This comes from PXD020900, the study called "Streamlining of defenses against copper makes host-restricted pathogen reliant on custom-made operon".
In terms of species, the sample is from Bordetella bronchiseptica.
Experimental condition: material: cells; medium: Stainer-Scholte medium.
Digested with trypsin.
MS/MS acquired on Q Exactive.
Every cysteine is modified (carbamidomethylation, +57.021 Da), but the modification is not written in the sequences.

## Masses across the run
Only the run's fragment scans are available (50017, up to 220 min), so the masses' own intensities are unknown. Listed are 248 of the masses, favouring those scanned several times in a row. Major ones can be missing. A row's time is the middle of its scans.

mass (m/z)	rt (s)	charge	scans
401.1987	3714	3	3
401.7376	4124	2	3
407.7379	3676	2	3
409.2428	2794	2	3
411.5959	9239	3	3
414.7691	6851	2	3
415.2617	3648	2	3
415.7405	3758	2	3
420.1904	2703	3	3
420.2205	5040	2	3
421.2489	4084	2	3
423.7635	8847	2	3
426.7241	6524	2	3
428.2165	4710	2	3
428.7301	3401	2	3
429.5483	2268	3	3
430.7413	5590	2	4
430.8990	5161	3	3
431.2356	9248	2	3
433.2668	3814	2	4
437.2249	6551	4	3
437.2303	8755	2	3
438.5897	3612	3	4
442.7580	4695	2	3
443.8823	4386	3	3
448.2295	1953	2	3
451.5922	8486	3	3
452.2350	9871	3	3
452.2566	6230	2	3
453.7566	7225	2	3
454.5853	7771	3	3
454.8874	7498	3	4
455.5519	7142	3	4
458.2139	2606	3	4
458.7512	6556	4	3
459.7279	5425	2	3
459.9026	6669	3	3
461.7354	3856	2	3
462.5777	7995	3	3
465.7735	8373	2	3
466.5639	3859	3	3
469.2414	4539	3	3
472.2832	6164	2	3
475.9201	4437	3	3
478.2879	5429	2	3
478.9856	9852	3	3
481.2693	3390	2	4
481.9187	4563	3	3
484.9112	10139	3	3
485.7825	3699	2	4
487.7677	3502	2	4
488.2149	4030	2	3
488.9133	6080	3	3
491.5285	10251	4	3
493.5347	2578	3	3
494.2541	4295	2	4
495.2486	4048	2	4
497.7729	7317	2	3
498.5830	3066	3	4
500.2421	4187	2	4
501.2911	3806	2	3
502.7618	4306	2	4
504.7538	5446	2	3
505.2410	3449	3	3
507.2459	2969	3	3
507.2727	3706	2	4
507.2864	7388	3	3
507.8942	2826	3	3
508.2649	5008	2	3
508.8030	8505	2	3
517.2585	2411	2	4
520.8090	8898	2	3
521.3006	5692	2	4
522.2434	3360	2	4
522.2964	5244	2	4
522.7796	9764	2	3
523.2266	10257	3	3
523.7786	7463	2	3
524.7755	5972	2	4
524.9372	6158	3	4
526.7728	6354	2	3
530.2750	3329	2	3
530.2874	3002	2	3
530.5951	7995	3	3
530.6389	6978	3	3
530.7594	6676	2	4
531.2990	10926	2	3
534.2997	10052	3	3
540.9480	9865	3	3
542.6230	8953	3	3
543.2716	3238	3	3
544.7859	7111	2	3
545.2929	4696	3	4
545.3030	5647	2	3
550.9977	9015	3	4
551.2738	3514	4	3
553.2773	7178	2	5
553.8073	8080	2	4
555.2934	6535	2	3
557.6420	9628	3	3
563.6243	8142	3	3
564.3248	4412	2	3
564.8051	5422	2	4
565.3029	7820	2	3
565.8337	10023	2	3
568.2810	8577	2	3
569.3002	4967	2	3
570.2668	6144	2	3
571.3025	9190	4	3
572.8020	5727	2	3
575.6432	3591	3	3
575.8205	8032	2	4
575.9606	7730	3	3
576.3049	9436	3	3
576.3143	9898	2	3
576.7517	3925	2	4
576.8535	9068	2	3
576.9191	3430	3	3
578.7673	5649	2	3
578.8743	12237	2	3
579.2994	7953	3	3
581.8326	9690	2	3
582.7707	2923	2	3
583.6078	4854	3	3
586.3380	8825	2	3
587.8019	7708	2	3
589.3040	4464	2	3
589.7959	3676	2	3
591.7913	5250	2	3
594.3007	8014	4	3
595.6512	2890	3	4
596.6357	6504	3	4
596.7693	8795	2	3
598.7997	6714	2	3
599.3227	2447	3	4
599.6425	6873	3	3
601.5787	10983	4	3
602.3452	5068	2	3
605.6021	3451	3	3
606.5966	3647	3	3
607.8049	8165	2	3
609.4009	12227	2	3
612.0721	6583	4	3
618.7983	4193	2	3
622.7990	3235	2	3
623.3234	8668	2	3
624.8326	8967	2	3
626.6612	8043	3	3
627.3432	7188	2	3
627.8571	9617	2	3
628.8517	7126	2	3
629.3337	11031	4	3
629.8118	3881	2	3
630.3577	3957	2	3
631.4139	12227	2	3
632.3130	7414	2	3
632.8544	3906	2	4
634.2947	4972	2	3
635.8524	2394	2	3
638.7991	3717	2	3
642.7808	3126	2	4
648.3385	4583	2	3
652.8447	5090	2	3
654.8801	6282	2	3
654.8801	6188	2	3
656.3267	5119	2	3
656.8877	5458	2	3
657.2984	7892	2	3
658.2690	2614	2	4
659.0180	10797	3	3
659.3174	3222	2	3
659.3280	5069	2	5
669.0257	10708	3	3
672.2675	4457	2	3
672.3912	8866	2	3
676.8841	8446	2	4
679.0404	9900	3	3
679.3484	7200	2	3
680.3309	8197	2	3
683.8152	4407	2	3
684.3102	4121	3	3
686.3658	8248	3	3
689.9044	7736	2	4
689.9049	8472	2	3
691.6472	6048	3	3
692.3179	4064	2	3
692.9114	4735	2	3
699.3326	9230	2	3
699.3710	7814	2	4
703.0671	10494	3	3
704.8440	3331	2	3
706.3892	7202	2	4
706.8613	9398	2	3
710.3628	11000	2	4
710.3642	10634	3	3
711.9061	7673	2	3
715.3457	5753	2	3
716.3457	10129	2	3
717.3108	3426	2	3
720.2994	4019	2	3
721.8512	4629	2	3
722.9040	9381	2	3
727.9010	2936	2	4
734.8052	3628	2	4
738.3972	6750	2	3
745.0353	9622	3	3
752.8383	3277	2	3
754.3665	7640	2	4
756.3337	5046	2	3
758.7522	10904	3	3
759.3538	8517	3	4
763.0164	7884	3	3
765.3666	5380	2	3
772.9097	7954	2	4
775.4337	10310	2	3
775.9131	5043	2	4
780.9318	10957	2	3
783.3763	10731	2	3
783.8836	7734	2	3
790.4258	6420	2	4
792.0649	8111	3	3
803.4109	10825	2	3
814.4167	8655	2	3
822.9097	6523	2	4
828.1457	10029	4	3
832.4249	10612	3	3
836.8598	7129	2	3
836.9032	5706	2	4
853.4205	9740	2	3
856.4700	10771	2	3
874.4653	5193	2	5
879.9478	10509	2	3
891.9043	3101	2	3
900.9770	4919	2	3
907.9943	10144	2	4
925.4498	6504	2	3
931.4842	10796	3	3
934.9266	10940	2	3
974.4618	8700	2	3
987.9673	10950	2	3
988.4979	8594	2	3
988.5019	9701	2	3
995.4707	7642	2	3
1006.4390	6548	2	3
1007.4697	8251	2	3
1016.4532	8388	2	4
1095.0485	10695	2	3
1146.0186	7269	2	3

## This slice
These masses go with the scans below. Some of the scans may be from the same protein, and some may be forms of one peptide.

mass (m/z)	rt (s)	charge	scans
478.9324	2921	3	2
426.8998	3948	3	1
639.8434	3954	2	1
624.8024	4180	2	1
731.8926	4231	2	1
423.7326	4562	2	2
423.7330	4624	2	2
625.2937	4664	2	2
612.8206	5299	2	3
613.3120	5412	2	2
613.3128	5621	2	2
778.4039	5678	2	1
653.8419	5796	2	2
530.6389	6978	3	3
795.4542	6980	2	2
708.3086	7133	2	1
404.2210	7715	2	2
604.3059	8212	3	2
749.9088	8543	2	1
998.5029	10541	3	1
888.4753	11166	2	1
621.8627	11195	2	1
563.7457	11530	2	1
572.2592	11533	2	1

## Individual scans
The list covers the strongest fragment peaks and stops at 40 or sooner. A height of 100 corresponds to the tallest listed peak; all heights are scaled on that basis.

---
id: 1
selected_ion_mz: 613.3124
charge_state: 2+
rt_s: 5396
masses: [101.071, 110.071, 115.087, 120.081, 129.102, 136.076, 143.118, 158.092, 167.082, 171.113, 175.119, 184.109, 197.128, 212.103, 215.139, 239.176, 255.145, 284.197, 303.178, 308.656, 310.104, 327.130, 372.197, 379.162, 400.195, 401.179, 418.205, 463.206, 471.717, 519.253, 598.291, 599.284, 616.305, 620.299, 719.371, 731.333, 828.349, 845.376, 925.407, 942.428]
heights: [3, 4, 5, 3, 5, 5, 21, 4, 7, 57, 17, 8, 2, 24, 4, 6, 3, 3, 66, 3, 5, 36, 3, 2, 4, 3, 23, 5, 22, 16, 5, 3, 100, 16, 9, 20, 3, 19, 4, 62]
Ions assigned: [(175.119, "y1"), (303.178, "y3"), (418.205, "y4"), (519.253, "y5"), (616.305, "y6"), (308.656, "y6++"), (731.333, "y7"), (845.376, "y8"), (942.428, "y9"), (471.717, "y9++"), (171.113, "b2"), (284.197, "b3"), (158.092, "y1-NH3"), (400.195, "y4-H2O"), (401.179, "y4-NH3"), (598.291, "y6-H2O"), (599.284, "y6-NH3"), (828.349, "y8-NH3"), (925.407, "y9-NH3"), (463.206, "y9-NH3++"), (143.118, "a2"), (184.109, "int PN-CO"), (212.103, "int PN"), (327.130, "int PND")]
ID: VAIPNDPTN[Deamidated]GAR
Assignment confidence: firm

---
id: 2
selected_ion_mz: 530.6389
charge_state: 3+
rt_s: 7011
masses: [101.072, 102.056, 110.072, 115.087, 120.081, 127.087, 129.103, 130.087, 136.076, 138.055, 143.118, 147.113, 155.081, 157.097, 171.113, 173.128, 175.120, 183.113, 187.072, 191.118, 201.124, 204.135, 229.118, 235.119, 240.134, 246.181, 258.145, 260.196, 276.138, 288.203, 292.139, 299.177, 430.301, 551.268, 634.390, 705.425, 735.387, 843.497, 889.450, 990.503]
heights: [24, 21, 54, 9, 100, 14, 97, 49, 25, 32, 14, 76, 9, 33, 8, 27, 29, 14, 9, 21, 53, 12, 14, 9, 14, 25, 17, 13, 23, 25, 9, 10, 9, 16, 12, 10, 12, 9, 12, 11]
Ions assigned: [(147.113, "y1"), (246.181, "y2"), (173.128, "y3++"), (843.497, "y8"), (157.097, "b2"), (130.087, "y1-NH3"), (129.103, "a2"), (240.134, "int GVT-H2O"), (258.145, "int GVT"), (292.139, "int GPH"), (101.072, "Q immonium"), (102.056, "E immonium"), (110.072, "H immonium")]
ID: VGVTVGPHAQIGEVVK
Assignment confidence: good

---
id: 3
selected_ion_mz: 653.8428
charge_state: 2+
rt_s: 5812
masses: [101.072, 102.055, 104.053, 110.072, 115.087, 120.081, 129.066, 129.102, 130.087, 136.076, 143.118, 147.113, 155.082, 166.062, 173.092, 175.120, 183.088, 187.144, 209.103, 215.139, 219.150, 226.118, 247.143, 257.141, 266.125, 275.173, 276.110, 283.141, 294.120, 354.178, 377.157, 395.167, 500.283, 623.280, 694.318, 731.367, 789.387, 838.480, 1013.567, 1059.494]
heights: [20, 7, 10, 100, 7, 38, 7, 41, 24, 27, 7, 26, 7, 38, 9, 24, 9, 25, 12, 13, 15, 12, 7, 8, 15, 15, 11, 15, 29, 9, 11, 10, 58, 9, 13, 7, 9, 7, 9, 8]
Ions assigned: [(147.113, "y1"), (275.173, "y3"), (500.283, "y5"), (1013.567, "y10"), (166.062, "b1"), (294.120, "b2"), (395.167, "b3"), (623.280, "b5"), (694.318, "b6"), (129.102, "y1-H2O"), (130.087, "y1-NH3"), (276.110, "b2-H2O"), (377.157, "b3-H2O"), (789.387, "b7-H2O"), (266.125, "a2"), (129.066, "int GA"), (187.144, "int TL-CO"), (215.139, "int TL"), (226.118, "int PQ"), (283.141, "int PQG"), (354.178, "int PQGA"), (101.072, "Q immonium"), (110.072, "H immonium")]
ID: [Formyl]-HQTLDALPQGAK
Assignment confidence: good

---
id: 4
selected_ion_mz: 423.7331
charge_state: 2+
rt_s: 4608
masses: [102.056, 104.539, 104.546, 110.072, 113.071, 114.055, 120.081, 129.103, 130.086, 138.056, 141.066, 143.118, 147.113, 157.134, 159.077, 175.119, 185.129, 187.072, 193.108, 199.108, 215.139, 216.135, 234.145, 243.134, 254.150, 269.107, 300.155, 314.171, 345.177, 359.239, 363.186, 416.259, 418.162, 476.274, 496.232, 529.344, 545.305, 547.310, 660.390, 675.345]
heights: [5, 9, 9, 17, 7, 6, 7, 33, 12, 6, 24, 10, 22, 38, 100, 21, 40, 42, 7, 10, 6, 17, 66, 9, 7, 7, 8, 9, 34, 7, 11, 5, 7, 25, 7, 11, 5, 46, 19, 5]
Ions assigned: [(147.113, "y1"), (234.145, "y2"), (363.186, "y3"), (476.274, "y4"), (547.310, "y5"), (660.390, "y6"), (187.072, "b2"), (300.155, "b3"), (129.103, "y1-H2O"), (130.086, "y1-NH3"), (216.135, "y2-H2O"), (345.177, "y3-H2O"), (159.077, "a2"), (157.134, "int AL-CO"), (185.129, "int AL"), (215.139, "int LE-CO"), (243.134, "int LE"), (314.171, "int ALE"), (102.056, "E immonium")]
ID: DALALESK
Assignment confidence: firm

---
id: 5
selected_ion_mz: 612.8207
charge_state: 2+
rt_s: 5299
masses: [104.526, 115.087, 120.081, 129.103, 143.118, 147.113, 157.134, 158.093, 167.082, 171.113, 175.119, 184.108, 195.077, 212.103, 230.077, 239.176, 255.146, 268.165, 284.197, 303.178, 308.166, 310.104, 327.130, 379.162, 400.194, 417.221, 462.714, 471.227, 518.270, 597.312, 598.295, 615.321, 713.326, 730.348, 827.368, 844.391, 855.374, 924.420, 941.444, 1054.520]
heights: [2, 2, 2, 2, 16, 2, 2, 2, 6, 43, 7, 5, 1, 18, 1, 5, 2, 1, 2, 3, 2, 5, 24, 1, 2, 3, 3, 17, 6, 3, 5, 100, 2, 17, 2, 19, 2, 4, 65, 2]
Against scan 1, this peptide measures about 0.98 Da lighter. The peaks in common include scan 1's b2, b3, y1 and y3. Moved by the same mass, divided by the ion's charge: scan 1's y4 to 417.221, y5 to 518.270, y6 to 615.321, y6++ to 308.166, y7 to 730.348.
Ions assigned: [(175.119, "y1"), (303.178, "y3"), (417.221, "y4"), (518.270, "y5"), (615.321, "y6"), (308.166, "y6++"), (730.348, "y7"), (844.391, "y8"), (941.444, "y9"), (471.227, "y9++"), (1054.520, "y10"), (171.113, "b2"), (284.197, "b3"), (158.093, "y1-NH3"), (400.194, "y4-NH3"), (597.312, "y6-H2O"), (598.295, "y6-NH3"), (713.326, "y7-NH3"), (827.368, "y8-NH3"), (924.420, "y9-NH3"), (462.714, "y9-NH3++"), (143.118, "a2"), (184.108, "int PN-CO"), (212.103, "int PN"), (230.077, "int ND"), (327.130, "int PND")]
ID: VAIPNDPTNGAR
Assignment confidence: firm

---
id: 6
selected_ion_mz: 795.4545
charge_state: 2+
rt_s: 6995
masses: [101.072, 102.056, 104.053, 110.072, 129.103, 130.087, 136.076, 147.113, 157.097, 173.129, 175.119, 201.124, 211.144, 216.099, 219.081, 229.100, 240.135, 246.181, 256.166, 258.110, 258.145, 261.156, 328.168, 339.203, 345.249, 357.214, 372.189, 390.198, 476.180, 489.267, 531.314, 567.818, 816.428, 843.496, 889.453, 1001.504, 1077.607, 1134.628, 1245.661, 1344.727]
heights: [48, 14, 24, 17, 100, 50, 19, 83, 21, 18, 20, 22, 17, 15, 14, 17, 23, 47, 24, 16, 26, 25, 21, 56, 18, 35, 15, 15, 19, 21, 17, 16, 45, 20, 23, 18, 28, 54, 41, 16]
The same neutral mass as scan 2, in a different charge state and at about the same time. Recurring here: that scan's b2, y1, y2 and y8.
Ions assigned: [(147.113, "y1"), (246.181, "y2"), (345.249, "y3"), (531.314, "y5"), (843.496, "y8"), (1077.607, "y10"), (1134.628, "y11"), (567.818, "y11++"), (157.097, "b2"), (256.166, "b3"), (357.214, "b4"), (1245.661, "b13"), (1344.727, "b14"), (130.087, "y1-NH3"), (339.203, "b4-H2O"), (129.103, "a2"), (173.129, "int VT-CO"), (201.124, "int VT"), (240.135, "int GVT-H2O"), (258.145, "int GVT"), (101.072, "Q immonium"), (102.056, "E immonium"), (110.072, "H immonium")]
ID: VGVTVGPHAQIGEVVK
Assignment confidence: firm
Apparently also in the isolation window: MSQELGQPMVVENK (2+), giving b2 219.081, y2 261.156, y3 390.198, b4 476.180, y4 489.267, y7 816.428, y9 1001.504

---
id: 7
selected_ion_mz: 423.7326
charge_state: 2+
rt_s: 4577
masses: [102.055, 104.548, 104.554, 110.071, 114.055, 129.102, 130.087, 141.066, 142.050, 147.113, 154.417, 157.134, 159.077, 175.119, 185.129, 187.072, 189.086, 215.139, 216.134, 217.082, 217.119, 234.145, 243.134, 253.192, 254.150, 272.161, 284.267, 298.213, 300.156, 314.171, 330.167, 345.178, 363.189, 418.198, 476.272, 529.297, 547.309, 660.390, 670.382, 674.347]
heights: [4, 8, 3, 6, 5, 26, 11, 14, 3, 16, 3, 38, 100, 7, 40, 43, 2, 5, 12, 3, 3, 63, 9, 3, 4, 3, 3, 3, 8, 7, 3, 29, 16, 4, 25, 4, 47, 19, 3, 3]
The same precursor as scan 4. The peaks in common include that scan's b2, b3, y1, y2, y3, y4, y5 and y6.
Ions assigned: [(147.113, "y1"), (234.145, "y2"), (363.189, "y3"), (476.272, "y4"), (547.309, "y5"), (660.390, "y6"), (187.072, "b2"), (300.156, "b3"), (129.102, "y1-H2O"), (130.087, "y1-NH3"), (216.134, "y2-H2O"), (217.119, "y2-NH3"), (345.178, "y3-H2O"), (529.297, "y5-H2O"), (159.077, "a2"), (272.161, "a3"), (157.134, "int AL-CO"), (185.129, "int AL"), (189.086, "int ES-CO"), (215.139, "int LE-CO"), (217.082, "int ES"), (243.134, "int LE"), (298.213, "int LAL"), (314.171, "int ALE"), (330.167, "int LES"), (102.055, "E immonium")]
ID: DALALESK
Assignment confidence: firm

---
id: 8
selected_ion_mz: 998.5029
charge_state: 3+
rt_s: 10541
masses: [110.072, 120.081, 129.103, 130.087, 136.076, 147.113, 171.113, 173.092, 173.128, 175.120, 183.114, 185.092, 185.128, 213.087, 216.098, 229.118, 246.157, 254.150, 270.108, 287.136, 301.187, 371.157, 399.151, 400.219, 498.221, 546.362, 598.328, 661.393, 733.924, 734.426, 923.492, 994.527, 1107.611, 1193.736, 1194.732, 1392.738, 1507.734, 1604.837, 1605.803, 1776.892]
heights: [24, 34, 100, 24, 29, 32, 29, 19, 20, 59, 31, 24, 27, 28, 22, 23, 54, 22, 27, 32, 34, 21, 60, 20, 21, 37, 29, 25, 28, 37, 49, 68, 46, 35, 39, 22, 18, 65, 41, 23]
Ions assigned: [(147.113, "y1"), (546.362, "y5"), (661.393, "y6"), (923.492, "y8"), (994.527, "y9"), (1107.611, "y10"), (1392.738, "y13"), (1604.837, "y15"), (1776.892, "y17"), (400.219, "b5"), (129.103, "y1-H2O"), (130.087, "y1-NH3"), (183.114, "b2-H2O"), (254.150, "b3-H2O"), (173.128, "a2"), (216.098, "int SAG"), (270.108, "int PDG"), (287.136, "int GQT"), (371.157, "int TPDG"), (399.151, "int PDGE"), (498.221, "int PDGEV"), (120.081, "F immonium")]
ID: LSAGAGSDGQTTAVATPDGEVIAFDDTGKIK as its M+1 isotope
Assignment confidence: good

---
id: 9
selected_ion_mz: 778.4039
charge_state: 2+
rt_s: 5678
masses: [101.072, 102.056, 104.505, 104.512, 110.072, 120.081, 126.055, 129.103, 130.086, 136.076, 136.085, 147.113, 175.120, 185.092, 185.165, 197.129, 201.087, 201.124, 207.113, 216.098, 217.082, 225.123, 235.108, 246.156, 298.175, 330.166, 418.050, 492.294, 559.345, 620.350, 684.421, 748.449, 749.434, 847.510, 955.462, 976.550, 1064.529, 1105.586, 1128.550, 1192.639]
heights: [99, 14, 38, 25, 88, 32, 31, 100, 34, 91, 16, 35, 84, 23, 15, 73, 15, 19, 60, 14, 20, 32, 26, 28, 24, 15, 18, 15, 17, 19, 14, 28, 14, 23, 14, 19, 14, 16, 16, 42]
Ions assigned: [(175.120, "y1"), (246.156, "y2"), (492.294, "y4"), (620.350, "y5"), (748.449, "y6"), (847.510, "y7"), (976.550, "y8"), (1105.586, "y9"), (1192.639, "y10"), (235.108, "b2"), (207.113, "a2"), (101.072, "Q immonium"), (102.056, "E immonium"), (120.081, "F immonium"), (136.076, "Y immonium")]
ID: AYQSEEVKQFVAR as its M+1 isotope
Assignment confidence: firm

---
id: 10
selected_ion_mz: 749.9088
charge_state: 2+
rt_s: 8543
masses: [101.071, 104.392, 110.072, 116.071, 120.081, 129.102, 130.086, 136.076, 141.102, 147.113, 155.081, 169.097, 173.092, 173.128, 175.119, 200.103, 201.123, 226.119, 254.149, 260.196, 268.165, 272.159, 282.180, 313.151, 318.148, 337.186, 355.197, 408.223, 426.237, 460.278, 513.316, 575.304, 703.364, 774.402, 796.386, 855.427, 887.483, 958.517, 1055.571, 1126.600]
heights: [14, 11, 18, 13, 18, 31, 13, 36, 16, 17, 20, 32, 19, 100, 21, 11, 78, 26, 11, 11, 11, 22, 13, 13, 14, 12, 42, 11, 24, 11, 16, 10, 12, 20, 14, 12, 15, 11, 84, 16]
Ions assigned: [(147.113, "y1"), (260.196, "y2"), (460.278, "y4"), (575.304, "y5"), (703.364, "y6"), (774.402, "y7"), (887.483, "y8"), (958.517, "y9"), (1055.571, "y10"), (1126.600, "y11"), (201.123, "b2"), (272.159, "b3"), (129.102, "y1-H2O"), (130.086, "y1-NH3"), (254.149, "b3-H2O"), (355.197, "b4-H2O"), (426.237, "b5-H2O"), (173.128, "a2"), (141.102, "int AP-CO"), (155.081, "int AT-H2O"), (169.097, "int AP"), (173.092, "int AT"), (200.103, "int AQ"), (282.180, "int PAL"), (101.071, "Q immonium")]
ID: SIATAPALAQDAELK
Assignment confidence: firm

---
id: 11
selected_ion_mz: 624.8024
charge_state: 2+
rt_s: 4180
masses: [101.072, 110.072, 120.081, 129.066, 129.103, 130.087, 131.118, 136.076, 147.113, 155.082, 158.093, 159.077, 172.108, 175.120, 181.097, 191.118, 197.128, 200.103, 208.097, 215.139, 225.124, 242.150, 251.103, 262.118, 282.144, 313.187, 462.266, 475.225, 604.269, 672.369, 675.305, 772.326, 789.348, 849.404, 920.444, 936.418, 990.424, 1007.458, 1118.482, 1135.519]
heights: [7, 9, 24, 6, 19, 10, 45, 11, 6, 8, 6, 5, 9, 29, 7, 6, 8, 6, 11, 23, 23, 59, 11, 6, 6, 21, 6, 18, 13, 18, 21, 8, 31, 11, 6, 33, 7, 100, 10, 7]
Ions assigned: [(175.120, "y1"), (475.225, "y4"), (604.269, "y5"), (675.305, "y6"), (789.348, "y7"), (936.418, "y8"), (1007.458, "y9"), (1135.519, "y10"), (242.150, "b2"), (313.187, "b3"), (158.093, "y1-NH3"), (772.326, "y7-NH3"), (990.424, "y9-NH3"), (1118.482, "y10-NH3"), (225.124, "b2-NH3"), (172.108, "int QA-CO"), (200.103, "int QA"), (262.118, "int FN"), (101.072, "Q immonium"), (120.081, "F immonium")]
ID: IQAFNAENGER
Assignment confidence: firm

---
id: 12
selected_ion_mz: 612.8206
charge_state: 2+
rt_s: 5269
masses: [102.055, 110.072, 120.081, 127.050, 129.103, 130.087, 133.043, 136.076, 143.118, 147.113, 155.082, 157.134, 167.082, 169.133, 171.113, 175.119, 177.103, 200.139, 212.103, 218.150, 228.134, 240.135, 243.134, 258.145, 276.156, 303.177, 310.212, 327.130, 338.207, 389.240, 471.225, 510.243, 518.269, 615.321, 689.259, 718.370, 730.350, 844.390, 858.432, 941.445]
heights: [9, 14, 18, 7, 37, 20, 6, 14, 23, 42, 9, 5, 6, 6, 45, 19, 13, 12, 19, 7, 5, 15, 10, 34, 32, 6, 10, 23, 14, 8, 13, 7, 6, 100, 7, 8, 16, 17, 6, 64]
The same precursor as scan 5. Shared peaks include that scan's y1, y3, y5, y6, y7, y8, y9 and y9++.
Ions assigned: [(175.119, "y1"), (303.177, "y3"), (518.269, "y5"), (615.321, "y6"), (730.350, "y7"), (844.390, "y8"), (941.445, "y9"), (471.225, "y9++"), (171.113, "b2"), (143.118, "a2"), (212.103, "int PN"), (327.130, "int PND")]
ID: VAIPNDPTNGAR
Assignment confidence: firm

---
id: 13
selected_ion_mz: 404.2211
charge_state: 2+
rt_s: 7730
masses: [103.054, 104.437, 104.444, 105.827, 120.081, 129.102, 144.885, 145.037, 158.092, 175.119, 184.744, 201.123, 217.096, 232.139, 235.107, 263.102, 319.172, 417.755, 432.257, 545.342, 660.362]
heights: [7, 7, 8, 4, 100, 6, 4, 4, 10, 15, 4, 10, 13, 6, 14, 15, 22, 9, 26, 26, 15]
Ions assigned: [(175.119, "y1"), (232.139, "y2"), (319.172, "y3"), (432.257, "y4"), (545.342, "y5"), (660.362, "y6"), (263.102, "b2"), (158.092, "y1-NH3"), (235.107, "a2"), (201.123, "int LS"), (120.081, "F immonium")]
ID: FDLLSGR
Assignment confidence: firm

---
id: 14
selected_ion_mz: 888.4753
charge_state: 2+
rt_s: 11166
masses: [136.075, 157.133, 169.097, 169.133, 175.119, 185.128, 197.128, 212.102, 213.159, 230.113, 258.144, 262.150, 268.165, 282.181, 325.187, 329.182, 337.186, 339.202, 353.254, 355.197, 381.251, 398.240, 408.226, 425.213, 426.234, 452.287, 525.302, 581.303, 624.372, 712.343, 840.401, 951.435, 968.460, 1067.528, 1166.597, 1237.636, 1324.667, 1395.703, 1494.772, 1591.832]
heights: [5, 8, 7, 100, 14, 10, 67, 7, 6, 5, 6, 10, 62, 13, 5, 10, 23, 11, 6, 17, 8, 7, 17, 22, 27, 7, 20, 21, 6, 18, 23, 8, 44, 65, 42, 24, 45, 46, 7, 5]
Ions assigned: [(175.119, "y1"), (262.150, "y2"), (425.213, "y3"), (581.303, "y5"), (712.343, "y6"), (840.401, "y7"), (968.460, "y8"), (1067.528, "y9"), (1166.597, "y10"), (1237.636, "y11"), (1324.667, "y12"), (1395.703, "y13"), (1494.772, "y14"), (1591.832, "y15"), (185.128, "b2"), (282.181, "b3"), (381.251, "b4"), (452.287, "b5"), (951.435, "y8-NH3"), (157.133, "a2"), (353.254, "a4"), (169.097, "int AP"), (169.133, "int PV-CO"), (197.128, "int PV"), (212.102, "int ASA-H2O"), (230.113, "int ASA"), (258.144, "int VAS"), (268.165, "int APV"), (329.182, "int VASA"), (339.202, "int APVA"), (355.197, "int PVAS"), (398.240, "int AVVQ"), (426.234, "int PVASA"), (525.302, "int PVASAV"), (136.075, "Y immonium")]
ID: LAPVASAVVQQMGVYSR
Assignment confidence: firm

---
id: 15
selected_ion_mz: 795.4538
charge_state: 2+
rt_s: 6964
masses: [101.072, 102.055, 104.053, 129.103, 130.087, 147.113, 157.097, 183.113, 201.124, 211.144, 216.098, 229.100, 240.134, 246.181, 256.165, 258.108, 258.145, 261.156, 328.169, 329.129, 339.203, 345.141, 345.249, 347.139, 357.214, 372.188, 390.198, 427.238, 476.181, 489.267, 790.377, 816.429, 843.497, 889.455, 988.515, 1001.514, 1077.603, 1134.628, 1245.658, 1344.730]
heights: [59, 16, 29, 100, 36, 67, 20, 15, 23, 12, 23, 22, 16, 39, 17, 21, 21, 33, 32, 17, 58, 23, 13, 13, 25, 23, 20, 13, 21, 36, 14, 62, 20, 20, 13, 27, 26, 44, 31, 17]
The same precursor as scan 6. The peaks in common include that scan's b13, b14, y1, y2, y3, y8, y10 and y11.
Ions assigned: [(147.113, "y1"), (246.181, "y2"), (345.249, "y3"), (843.497, "y8"), (1077.603, "y10"), (1134.628, "y11"), (157.097, "b2"), (256.165, "b3"), (357.214, "b4"), (1245.658, "b13"), (1344.730, "b14"), (130.087, "y1-NH3"), (339.203, "b4-H2O"), (129.103, "a2"), (183.113, "int VT-H2O"), (201.124, "int VT"), (240.134, "int GVT-H2O"), (258.145, "int GVT"), (101.072, "Q immonium"), (102.055, "E immonium")]
ID: VGVTVGPHAQIGEVVK
Assignment confidence: firm
Apparently also in the isolation window: MSQELGQPMVVENK (2+), giving y2 261.156, b3 347.139, y3 390.198, b4 476.181, y4 489.267, y7 816.429, y9 1001.514

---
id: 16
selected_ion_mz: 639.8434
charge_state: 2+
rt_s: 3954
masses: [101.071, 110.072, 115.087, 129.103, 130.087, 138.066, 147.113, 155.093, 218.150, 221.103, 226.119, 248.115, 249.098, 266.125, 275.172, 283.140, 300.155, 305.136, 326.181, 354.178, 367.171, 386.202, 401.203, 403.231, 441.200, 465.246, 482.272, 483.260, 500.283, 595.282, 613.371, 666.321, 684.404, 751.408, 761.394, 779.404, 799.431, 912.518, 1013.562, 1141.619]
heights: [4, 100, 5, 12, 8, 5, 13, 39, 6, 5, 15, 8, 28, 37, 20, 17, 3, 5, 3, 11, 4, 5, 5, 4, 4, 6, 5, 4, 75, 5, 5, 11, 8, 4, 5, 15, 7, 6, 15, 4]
Against scan 3, this peptide measures about 28.00 Da lighter. Recurring here: that scan's y1, y3, y5 and y10. Moved by the same mass: scan 3's b2 to 266.125, b3 to 367.171, b5 to 595.282, b6 to 666.321.
Ions assigned: [(147.113, "y1"), (218.150, "y2"), (275.172, "y3"), (403.231, "y4"), (500.283, "y5"), (613.371, "y6"), (684.404, "y7"), (799.431, "y8"), (912.518, "y9"), (1013.562, "y10"), (1141.619, "y11"), (266.125, "b2"), (367.171, "b3"), (595.282, "b5"), (666.321, "b6"), (779.404, "b7"), (129.103, "y1-H2O"), (130.087, "y1-NH3"), (386.202, "y4-NH3"), (483.260, "y5-NH3"), (248.115, "b2-H2O"), (249.098, "b2-NH3"), (761.394, "b7-H2O"), (751.408, "a7"), (226.119, "int PQ"), (283.140, "int PQG"), (300.155, "int LDA"), (354.178, "int PQGA"), (401.203, "int TLDA"), (101.071, "Q immonium"), (110.072, "H immonium")]
ID: HQTLDALPQGAK
Assignment confidence: firm

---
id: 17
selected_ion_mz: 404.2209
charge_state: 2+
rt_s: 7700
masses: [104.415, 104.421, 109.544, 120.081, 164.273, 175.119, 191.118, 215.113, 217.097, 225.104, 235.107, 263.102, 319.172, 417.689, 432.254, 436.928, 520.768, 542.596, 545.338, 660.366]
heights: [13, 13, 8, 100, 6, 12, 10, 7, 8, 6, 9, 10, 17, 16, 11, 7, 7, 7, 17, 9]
The same precursor as scan 13. The peaks in common include scan 13's b2, y1, y3, y4, y5 and y6.
Ions assigned: [(175.119, "y1"), (319.172, "y3"), (432.254, "y4"), (545.338, "y5"), (660.366, "y6"), (263.102, "b2"), (215.113, "y2-NH3"), (235.107, "a2"), (120.081, "F immonium")]
ID: FDLLSGR
Assignment confidence: firm

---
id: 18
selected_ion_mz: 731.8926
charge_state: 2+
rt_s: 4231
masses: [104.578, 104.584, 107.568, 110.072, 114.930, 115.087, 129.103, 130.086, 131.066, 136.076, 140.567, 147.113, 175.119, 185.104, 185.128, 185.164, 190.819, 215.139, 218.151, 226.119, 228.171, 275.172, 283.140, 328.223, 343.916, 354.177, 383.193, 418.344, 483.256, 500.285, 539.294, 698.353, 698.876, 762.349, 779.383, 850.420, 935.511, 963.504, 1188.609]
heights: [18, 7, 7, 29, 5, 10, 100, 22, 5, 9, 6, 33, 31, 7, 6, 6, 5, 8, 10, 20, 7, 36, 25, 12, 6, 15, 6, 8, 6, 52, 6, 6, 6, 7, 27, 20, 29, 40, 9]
Against scan 3, the neutral mass is about 156.10 Da heavier. Shared peaks include that scan's y1, y3 and y5. Shifted by that mass: that scan's b5 to 779.383 (b6 here), b6 to 850.420 (b7 here).
Ions assigned: [(147.113, "y1"), (218.151, "y2"), (275.172, "y3"), (500.285, "y5"), (185.104, "b1"), (779.383, "b6"), (850.420, "b7"), (963.504, "b8"), (1188.609, "b10"), (129.103, "y1-H2O"), (130.086, "y1-NH3"), (483.256, "y5-NH3"), (762.349, "b6-NH3"), (935.511, "a8"), (185.128, "int AL"), (215.139, "int TL"), (226.119, "int PQ"), (283.140, "int PQG"), (354.177, "int PQGA"), (110.072, "H immonium")]
ID: [Formyl]-RHQTLDALPQGAK
Assignment confidence: fair

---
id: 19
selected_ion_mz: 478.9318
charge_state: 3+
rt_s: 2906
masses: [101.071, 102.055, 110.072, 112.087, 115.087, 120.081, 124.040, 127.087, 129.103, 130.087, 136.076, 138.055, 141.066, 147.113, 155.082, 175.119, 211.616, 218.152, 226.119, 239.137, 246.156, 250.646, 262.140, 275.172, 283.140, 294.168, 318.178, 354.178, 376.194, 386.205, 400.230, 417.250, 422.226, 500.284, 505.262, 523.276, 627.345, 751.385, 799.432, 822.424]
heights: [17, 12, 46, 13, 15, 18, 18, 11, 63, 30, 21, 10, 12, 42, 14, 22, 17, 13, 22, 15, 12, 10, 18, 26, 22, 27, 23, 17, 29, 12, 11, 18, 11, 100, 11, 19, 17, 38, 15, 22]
Compared with scan 16, this peptide measures about 156.10 Da heavier. Recurring here: scan 16's y1, y2, y3, y5 and y8. Shifted by that mass: that scan's b2 to 422.226 (b3 here), b3 to 523.276 (b4 here), b5 to 751.385 (b6 here), b6 to 822.424 (b7 here).
Ions assigned: [(147.113, "y1"), (218.152, "y2"), (275.172, "y3"), (500.284, "y5"), (250.646, "y5++"), (799.432, "y8"), (294.168, "b2"), (422.226, "b3"), (211.616, "b3++"), (523.276, "b4"), (262.140, "b4++"), (751.385, "b6"), (376.194, "b6++"), (822.424, "b7"), (129.103, "y1-H2O"), (130.087, "y1-NH3"), (386.205, "y4-NH3"), (505.262, "b4-H2O"), (226.119, "int PQ"), (283.140, "int PQG"), (354.178, "int PQGA"), (101.071, "Q immonium"), (110.072, "H immonium"), (112.087, "R-NH3 immonium")]
ID: RHQTLDALPQGAK
Assignment confidence: firm

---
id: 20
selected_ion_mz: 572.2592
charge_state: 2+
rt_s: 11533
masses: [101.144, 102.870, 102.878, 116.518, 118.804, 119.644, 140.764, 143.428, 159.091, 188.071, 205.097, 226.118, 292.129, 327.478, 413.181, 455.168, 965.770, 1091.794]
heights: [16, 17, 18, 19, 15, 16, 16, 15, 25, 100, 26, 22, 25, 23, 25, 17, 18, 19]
Ions assigned: [(205.097, "y1"), (292.129, "y2"), (413.181, "b4-NH3"), (226.118, "int PGA"), (159.091, "W immonium")]
ID: QFPGAYSTSW
Assignment confidence: tentative

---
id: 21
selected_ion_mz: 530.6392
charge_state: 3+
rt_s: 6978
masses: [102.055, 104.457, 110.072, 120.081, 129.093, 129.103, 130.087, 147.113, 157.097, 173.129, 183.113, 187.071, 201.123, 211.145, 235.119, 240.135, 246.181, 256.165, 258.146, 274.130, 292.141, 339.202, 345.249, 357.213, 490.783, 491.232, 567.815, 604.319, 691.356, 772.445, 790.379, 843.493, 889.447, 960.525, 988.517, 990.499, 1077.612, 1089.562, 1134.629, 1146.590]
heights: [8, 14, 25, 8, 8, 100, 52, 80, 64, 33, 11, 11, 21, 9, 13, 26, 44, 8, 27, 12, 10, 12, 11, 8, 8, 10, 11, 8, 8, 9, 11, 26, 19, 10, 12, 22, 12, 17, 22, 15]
Same precursor as scan 2. The peaks in common include scan 2's b2, y1, y2, y3++ and y8.
Ions assigned: [(147.113, "y1"), (246.181, "y2"), (345.249, "y3"), (173.129, "y3++"), (772.445, "y7"), (843.493, "y8"), (490.783, "y9++"), (1077.612, "y10"), (1134.629, "y11"), (567.815, "y11++"), (157.097, "b2"), (256.165, "b3"), (357.213, "b4"), (130.087, "y1-NH3"), (339.202, "b4-H2O"), (129.103, "a2"), (183.113, "int VT-H2O"), (187.071, "int GE"), (201.123, "int VT"), (235.119, "int PH"), (240.135, "int GVT-H2O"), (258.146, "int GVT"), (292.141, "int GPH"), (604.319, "int PHAQIG"), (102.055, "E immonium"), (110.072, "H immonium")]
ID: VGVTVGPHAQIGEVVK
Assignment confidence: firm

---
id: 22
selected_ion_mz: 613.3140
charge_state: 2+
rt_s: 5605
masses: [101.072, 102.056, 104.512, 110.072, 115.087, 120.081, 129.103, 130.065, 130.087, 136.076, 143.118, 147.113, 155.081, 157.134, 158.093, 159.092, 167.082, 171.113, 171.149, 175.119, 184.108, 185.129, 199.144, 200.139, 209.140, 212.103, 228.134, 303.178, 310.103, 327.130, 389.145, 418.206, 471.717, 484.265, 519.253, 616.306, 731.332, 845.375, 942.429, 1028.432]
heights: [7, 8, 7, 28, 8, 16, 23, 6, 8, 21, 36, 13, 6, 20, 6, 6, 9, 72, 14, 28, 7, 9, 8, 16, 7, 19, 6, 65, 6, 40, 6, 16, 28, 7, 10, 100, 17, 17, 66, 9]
The same precursor as scan 1, but 3 min later. The peaks in common include that scan's y3, y4, y5, y6, y7, y8, y9 and y9++.
Ions assigned: [(175.119, "y1"), (303.178, "y3"), (418.206, "y4"), (519.253, "y5"), (616.306, "y6"), (731.332, "y7"), (845.375, "y8"), (942.429, "y9"), (471.717, "y9++"), (171.113, "b2"), (158.093, "y1-NH3"), (143.118, "a2"), (157.134, "int AI-CO"), (184.108, "int PN-CO"), (185.129, "int AI"), (212.103, "int PN"), (327.130, "int PND")]
ID: VAIPNDPTN[Deamidated]GAR
Assignment confidence: firm

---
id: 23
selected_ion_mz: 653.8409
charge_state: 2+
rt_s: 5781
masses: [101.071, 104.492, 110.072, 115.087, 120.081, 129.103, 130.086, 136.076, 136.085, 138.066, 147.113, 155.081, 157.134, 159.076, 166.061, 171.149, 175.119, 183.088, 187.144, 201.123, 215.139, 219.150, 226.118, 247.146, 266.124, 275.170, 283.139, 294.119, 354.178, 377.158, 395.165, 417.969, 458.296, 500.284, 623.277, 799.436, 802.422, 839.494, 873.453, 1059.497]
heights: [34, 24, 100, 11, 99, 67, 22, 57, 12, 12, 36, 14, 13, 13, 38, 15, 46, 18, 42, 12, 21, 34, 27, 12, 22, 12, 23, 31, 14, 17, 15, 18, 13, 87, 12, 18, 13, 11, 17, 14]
The same precursor as scan 3. Recurring here: that scan's b1, b2, b3, b5, y1, y3 and y5.
Ions assigned: [(147.113, "y1"), (275.170, "y3"), (500.284, "y5"), (799.436, "y8"), (166.061, "b1"), (294.119, "b2"), (395.165, "b3"), (623.277, "b5"), (129.103, "y1-H2O"), (130.086, "y1-NH3"), (201.123, "y2-NH3"), (377.158, "b3-H2O"), (138.066, "a1"), (266.124, "a2"), (283.139, "int PQG"), (354.178, "int PQGA"), (101.071, "Q immonium"), (110.072, "H immonium")]
ID: [Formyl]-HQTLDALPQGAK
Assignment confidence: good

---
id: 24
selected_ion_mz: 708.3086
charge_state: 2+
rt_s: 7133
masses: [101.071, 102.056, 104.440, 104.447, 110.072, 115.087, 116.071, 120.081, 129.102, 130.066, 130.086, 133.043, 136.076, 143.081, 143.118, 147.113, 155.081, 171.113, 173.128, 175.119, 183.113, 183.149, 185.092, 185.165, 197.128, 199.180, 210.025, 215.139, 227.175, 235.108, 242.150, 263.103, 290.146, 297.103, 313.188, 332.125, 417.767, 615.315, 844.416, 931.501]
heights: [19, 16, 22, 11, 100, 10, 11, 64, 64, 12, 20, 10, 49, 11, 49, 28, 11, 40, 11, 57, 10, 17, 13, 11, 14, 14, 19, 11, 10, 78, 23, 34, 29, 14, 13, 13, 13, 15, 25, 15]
Ions assigned: [(175.119, "y1"), (290.146, "y2"), (263.103, "b2"), (844.416, "y8-CH4SO"), (332.125, "b3-H2O"), (235.108, "a2"), (120.081, "F immonium")]
ID: DFSSASGM[Oxidation]VIDDR
Assignment confidence: good

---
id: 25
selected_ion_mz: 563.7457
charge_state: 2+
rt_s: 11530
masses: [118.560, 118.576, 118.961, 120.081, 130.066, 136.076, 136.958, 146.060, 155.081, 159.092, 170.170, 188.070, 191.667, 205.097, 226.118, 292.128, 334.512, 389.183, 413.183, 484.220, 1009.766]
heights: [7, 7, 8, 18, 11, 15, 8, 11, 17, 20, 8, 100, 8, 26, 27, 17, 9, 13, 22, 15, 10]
Ions assigned: [(205.097, "y1"), (292.128, "y2"), (413.183, "b4"), (484.220, "b5"), (226.118, "int PGA"), (389.183, "int PGAY"), (120.081, "F immonium"), (136.076, "Y immonium"), (159.092, "W immonium")]
ID: [Gln->pyro-Glu]-QFPGAYSTSW
Assignment confidence: good

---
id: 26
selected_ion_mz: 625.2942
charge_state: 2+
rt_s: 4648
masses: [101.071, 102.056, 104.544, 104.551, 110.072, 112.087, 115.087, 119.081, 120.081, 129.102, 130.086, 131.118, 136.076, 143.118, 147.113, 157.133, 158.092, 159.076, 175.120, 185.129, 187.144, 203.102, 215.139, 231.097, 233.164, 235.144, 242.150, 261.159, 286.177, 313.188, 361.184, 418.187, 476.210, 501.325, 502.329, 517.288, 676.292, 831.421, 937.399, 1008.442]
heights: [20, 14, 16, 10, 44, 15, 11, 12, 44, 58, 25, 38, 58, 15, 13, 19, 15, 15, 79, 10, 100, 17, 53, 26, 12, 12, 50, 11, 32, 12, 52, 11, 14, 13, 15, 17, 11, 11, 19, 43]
Compared with scan 11, this peptide measures about 0.98 Da heavier. The peaks in common include scan 11's b2, b3 and y1. Shifted by that mass: scan 11's y4 to 476.210, y6 to 676.292, y8 to 937.399, y9 to 1008.442.
Ions assigned: [(175.120, "y1"), (361.184, "y3"), (476.210, "y4"), (676.292, "y6"), (937.399, "y8"), (1008.442, "y9"), (242.150, "b2"), (313.188, "b3"), (158.092, "y1-NH3"), (101.071, "Q immonium"), (102.056, "E immonium"), (112.087, "R-NH3 immonium"), (120.081, "F immonium")]
ID: IQAFNAEN[Deamidated]GER
Assignment confidence: firm

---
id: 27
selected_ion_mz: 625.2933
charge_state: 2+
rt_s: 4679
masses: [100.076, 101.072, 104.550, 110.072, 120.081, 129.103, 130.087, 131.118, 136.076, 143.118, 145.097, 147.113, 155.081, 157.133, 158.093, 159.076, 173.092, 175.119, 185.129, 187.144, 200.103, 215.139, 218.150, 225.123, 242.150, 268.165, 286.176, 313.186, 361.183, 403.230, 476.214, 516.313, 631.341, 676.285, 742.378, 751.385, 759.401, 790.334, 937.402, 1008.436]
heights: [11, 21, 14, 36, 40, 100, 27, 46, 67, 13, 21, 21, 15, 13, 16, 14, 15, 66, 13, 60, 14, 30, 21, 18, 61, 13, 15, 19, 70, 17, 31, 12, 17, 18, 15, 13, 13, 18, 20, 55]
The same precursor as scan 26. The peaks in common include that scan's b2, b3, y1, y3, y4, y6, y8 and y9.
Ions assigned: [(175.119, "y1"), (361.183, "y3"), (476.214, "y4"), (676.285, "y6"), (790.334, "y7"), (937.402, "y8"), (1008.436, "y9"), (242.150, "b2"), (313.186, "b3"), (158.093, "y1-NH3"), (225.123, "b2-NH3"), (101.072, "Q immonium"), (120.081, "F immonium")]
ID: IQAFNAEN[Deamidated]GER
Assignment confidence: firm

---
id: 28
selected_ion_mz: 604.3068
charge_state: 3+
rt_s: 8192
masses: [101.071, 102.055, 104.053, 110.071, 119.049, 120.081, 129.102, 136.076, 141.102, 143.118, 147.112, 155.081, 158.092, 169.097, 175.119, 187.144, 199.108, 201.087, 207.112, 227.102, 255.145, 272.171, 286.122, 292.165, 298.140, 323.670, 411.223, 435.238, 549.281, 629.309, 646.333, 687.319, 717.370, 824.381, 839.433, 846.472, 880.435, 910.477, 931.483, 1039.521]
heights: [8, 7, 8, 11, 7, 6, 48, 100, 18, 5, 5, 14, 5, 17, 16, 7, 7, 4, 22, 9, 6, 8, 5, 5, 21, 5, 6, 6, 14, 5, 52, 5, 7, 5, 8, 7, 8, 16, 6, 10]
Ions assigned: [(175.119, "y1"), (549.281, "y5"), (646.333, "y6"), (323.670, "y6++"), (717.370, "y7"), (880.435, "y8"), (292.165, "b2"), (931.483, "b8"), (158.092, "y1-NH3"), (629.309, "y6-NH3"), (141.102, "int PA-CO"), (155.081, "int PG"), (169.097, "int PA"), (201.087, "int AE"), (286.122, "int PGM"), (298.140, "int PAE"), (411.223, "int PAEL"), (101.071, "Q immonium"), (102.055, "E immonium"), (104.053, "M immonium"), (136.076, "Y immonium")]
ID: YKPAELTQYAPGMSVR
Assignment confidence: good

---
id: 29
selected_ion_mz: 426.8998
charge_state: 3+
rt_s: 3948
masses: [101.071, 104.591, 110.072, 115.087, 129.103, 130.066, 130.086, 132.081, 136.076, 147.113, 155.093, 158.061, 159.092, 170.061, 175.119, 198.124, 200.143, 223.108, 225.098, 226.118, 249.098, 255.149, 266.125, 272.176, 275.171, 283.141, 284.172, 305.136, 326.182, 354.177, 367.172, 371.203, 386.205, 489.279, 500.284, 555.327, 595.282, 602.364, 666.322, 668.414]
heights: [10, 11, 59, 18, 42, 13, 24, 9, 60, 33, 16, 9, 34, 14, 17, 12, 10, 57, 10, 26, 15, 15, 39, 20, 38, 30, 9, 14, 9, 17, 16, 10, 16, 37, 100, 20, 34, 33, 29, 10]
The same neutral mass as scan 16, in a different charge state and at about the same time. Shared peaks include scan 16's b2, b3, b5, b6, y1, y3 and y5.
Ions assigned: [(147.113, "y1"), (275.171, "y3"), (500.284, "y5"), (266.125, "b2"), (367.172, "b3"), (595.282, "b5"), (666.322, "b6"), (129.103, "y1-H2O"), (130.086, "y1-NH3"), (386.205, "y4-NH3"), (249.098, "b2-NH3"), (198.124, "int PQ-CO"), (226.118, "int PQ"), (283.141, "int PQG"), (354.177, "int PQGA"), (101.071, "Q immonium"), (110.072, "H immonium")]
ID: HQTLDALPQGAK
Assignment confidence: firm

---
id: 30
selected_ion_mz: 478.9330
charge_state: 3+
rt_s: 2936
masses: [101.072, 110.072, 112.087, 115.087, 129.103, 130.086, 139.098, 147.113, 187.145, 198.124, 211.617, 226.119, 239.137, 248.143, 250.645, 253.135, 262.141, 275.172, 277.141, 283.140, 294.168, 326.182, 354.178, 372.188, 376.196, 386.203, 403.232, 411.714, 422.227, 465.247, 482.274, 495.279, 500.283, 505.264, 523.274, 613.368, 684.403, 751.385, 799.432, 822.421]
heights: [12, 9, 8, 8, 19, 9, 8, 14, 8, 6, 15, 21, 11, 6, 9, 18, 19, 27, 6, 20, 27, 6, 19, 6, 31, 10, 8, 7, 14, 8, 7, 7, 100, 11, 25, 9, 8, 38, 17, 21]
Same precursor as scan 19. The peaks in common include scan 19's b6, b6++, b7, y1, y3, y5, y5++ and y8.
Ions assigned: [(147.113, "y1"), (275.172, "y3"), (403.232, "y4"), (500.283, "y5"), (250.645, "y5++"), (613.368, "y6"), (684.403, "y7"), (799.432, "y8"), (294.168, "b2"), (422.227, "b3"), (211.617, "b3++"), (523.274, "b4"), (262.141, "b4++"), (751.385, "b6"), (376.196, "b6++"), (822.421, "b7"), (411.714, "b7++"), (129.103, "y1-H2O"), (130.086, "y1-NH3"), (386.203, "y4-NH3"), (277.141, "b2-NH3"), (505.264, "b4-H2O"), (253.135, "b4-H2O++"), (495.279, "a4"), (198.124, "int PQ-CO"), (226.119, "int PQ"), (283.140, "int PQG"), (354.178, "int PQGA"), (101.072, "Q immonium"), (110.072, "H immonium"), (112.087, "R-NH3 immonium")]
ID: RHQTLDALPQGAK
Assignment confidence: firm

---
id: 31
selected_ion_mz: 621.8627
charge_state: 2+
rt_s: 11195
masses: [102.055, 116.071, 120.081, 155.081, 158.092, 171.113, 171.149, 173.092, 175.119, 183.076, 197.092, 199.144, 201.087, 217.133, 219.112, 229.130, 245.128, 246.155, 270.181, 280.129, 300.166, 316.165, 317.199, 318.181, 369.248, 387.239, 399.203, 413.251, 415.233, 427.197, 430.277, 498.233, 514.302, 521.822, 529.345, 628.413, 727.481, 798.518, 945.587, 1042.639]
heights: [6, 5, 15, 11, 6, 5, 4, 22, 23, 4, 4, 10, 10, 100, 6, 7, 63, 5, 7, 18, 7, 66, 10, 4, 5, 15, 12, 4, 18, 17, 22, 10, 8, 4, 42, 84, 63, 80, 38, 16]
Ions assigned: [(175.119, "y1"), (246.155, "y2"), (430.277, "y4"), (529.345, "y5"), (628.413, "y6"), (727.481, "y7"), (798.518, "y8"), (945.587, "y9"), (1042.639, "y10"), (521.822, "y10++"), (201.087, "b2"), (158.092, "y1-NH3"), (229.130, "y2-NH3"), (300.166, "y3-NH3"), (413.251, "y4-NH3"), (183.076, "b2-H2O"), (280.129, "b3-H2O"), (427.197, "b4-H2O"), (498.233, "b5-H2O"), (102.055, "a1"), (173.092, "a2"), (171.113, "int AV"), (171.149, "int VV-CO"), (199.144, "int VV"), (217.133, "int PF-CO"), (219.112, "int FA"), (245.128, "int PF"), (270.181, "int AVV"), (316.165, "int APF"), (318.181, "int FAV"), (369.248, "int AVVV"), (415.233, "int PFAV"), (514.302, "int PFAVV"), (120.081, "F immonium")]
ID: EAPFAVVVIAAR
Assignment confidence: firm

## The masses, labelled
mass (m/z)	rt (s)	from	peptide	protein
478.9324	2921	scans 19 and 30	RHQTLDALPQGAK	Lipoprotein, YaeC family (A0ABR4RJD9)
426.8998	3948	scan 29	HQTLDALPQGAK	Lipoprotein, YaeC family (A0ABR4RJD9)
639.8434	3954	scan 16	HQTLDALPQGAK	Lipoprotein, YaeC family (A0ABR4RJD9)
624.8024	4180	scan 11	IQAFNAENGER	bamB
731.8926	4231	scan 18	[Formyl]-RHQTLDALPQGAK (uncertain)	Lipoprotein, YaeC family (A0ABR4RJD9), if the peptide is right
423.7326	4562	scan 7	DALALESK	Lipoprotein, YaeC family (A0ABR4RJD9)
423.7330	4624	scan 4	DALALESK	Lipoprotein, YaeC family (A0ABR4RJD9)
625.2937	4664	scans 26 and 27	IQAFNAEN[Deamidated]GER	bamB
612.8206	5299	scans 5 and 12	VAIPNDPTNGAR	Lipoprotein, YaeC family (A0ABR4RJD9)
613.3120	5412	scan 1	VAIPNDPTN[Deamidated]GAR	Lipoprotein, YaeC family (A0ABR4RJD9)
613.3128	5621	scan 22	VAIPNDPTN[Deamidated]GAR	Lipoprotein, YaeC family (A0ABR4RJD9)
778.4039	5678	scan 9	AYQSEEVKQFVAR as its M+1 isotope	Lipoprotein, YaeC family (A0ABR4RJD9)
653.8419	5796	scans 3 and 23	[Formyl]-HQTLDALPQGAK	Lipoprotein, YaeC family (A0ABR4RJD9)
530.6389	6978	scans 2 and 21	VGVTVGPHAQIGEVVK	Lipoprotein, YaeC family (A0ABR4RJD9)
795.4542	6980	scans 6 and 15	VGVTVGPHAQIGEVVK	Lipoprotein, YaeC family (A0ABR4RJD9)
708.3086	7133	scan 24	DFSSASGM[Oxidation]VIDDR	bamB
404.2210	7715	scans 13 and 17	FDLLSGR	bamB
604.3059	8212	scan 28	YKPAELTQYAPGMSVR	bamB
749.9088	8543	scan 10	SIATAPALAQDAELK	Lipoprotein, YaeC family (A0ABR4RJD9)
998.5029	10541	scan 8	LSAGAGSDGQTTAVATPDGEVIAFDDTGKIK as its M+1 isotope	bamB
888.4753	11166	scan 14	LAPVASAVVQQMGVYSR	Lipoprotein, YaeC family (A0ABR4RJD9)
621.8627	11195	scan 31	EAPFAVVVIAAR	Lipoprotein, YaeC family (A0ABR4RJD9)
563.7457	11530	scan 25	[Gln->pyro-Glu]-QFPGAYSTSW	Lipoprotein, YaeC family (A0ABR4RJD9)
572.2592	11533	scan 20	QFPGAYSTSW (uncertain)	Lipoprotein, YaeC family (A0ABR4RJD9), if the peptide is right

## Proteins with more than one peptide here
- Scans 1, 2, 3, 4, 5, 6, 7, 9, 10, 12, 14, 15, 16, 19, 21, 22, 23, 25, 29, 30 and 31: 10 peptides of Lipoprotein, YaeC family (L490_0142, A0ABR4RJD9). These scans cover residues 15-45, 97-138, 208-227 and 242-264 of its 264 residues. Scans 18 and 20 may belong here too.
- Scans 8, 11, 13, 17, 24, 26, 27 and 28: 5 peptides of Outer membrane protein assembly factor BamB (bamB, A0ABR4RC21). These scans cover residues 35-50, 86-92, 103-133, 162-172 and 274-286 of its 385 residues.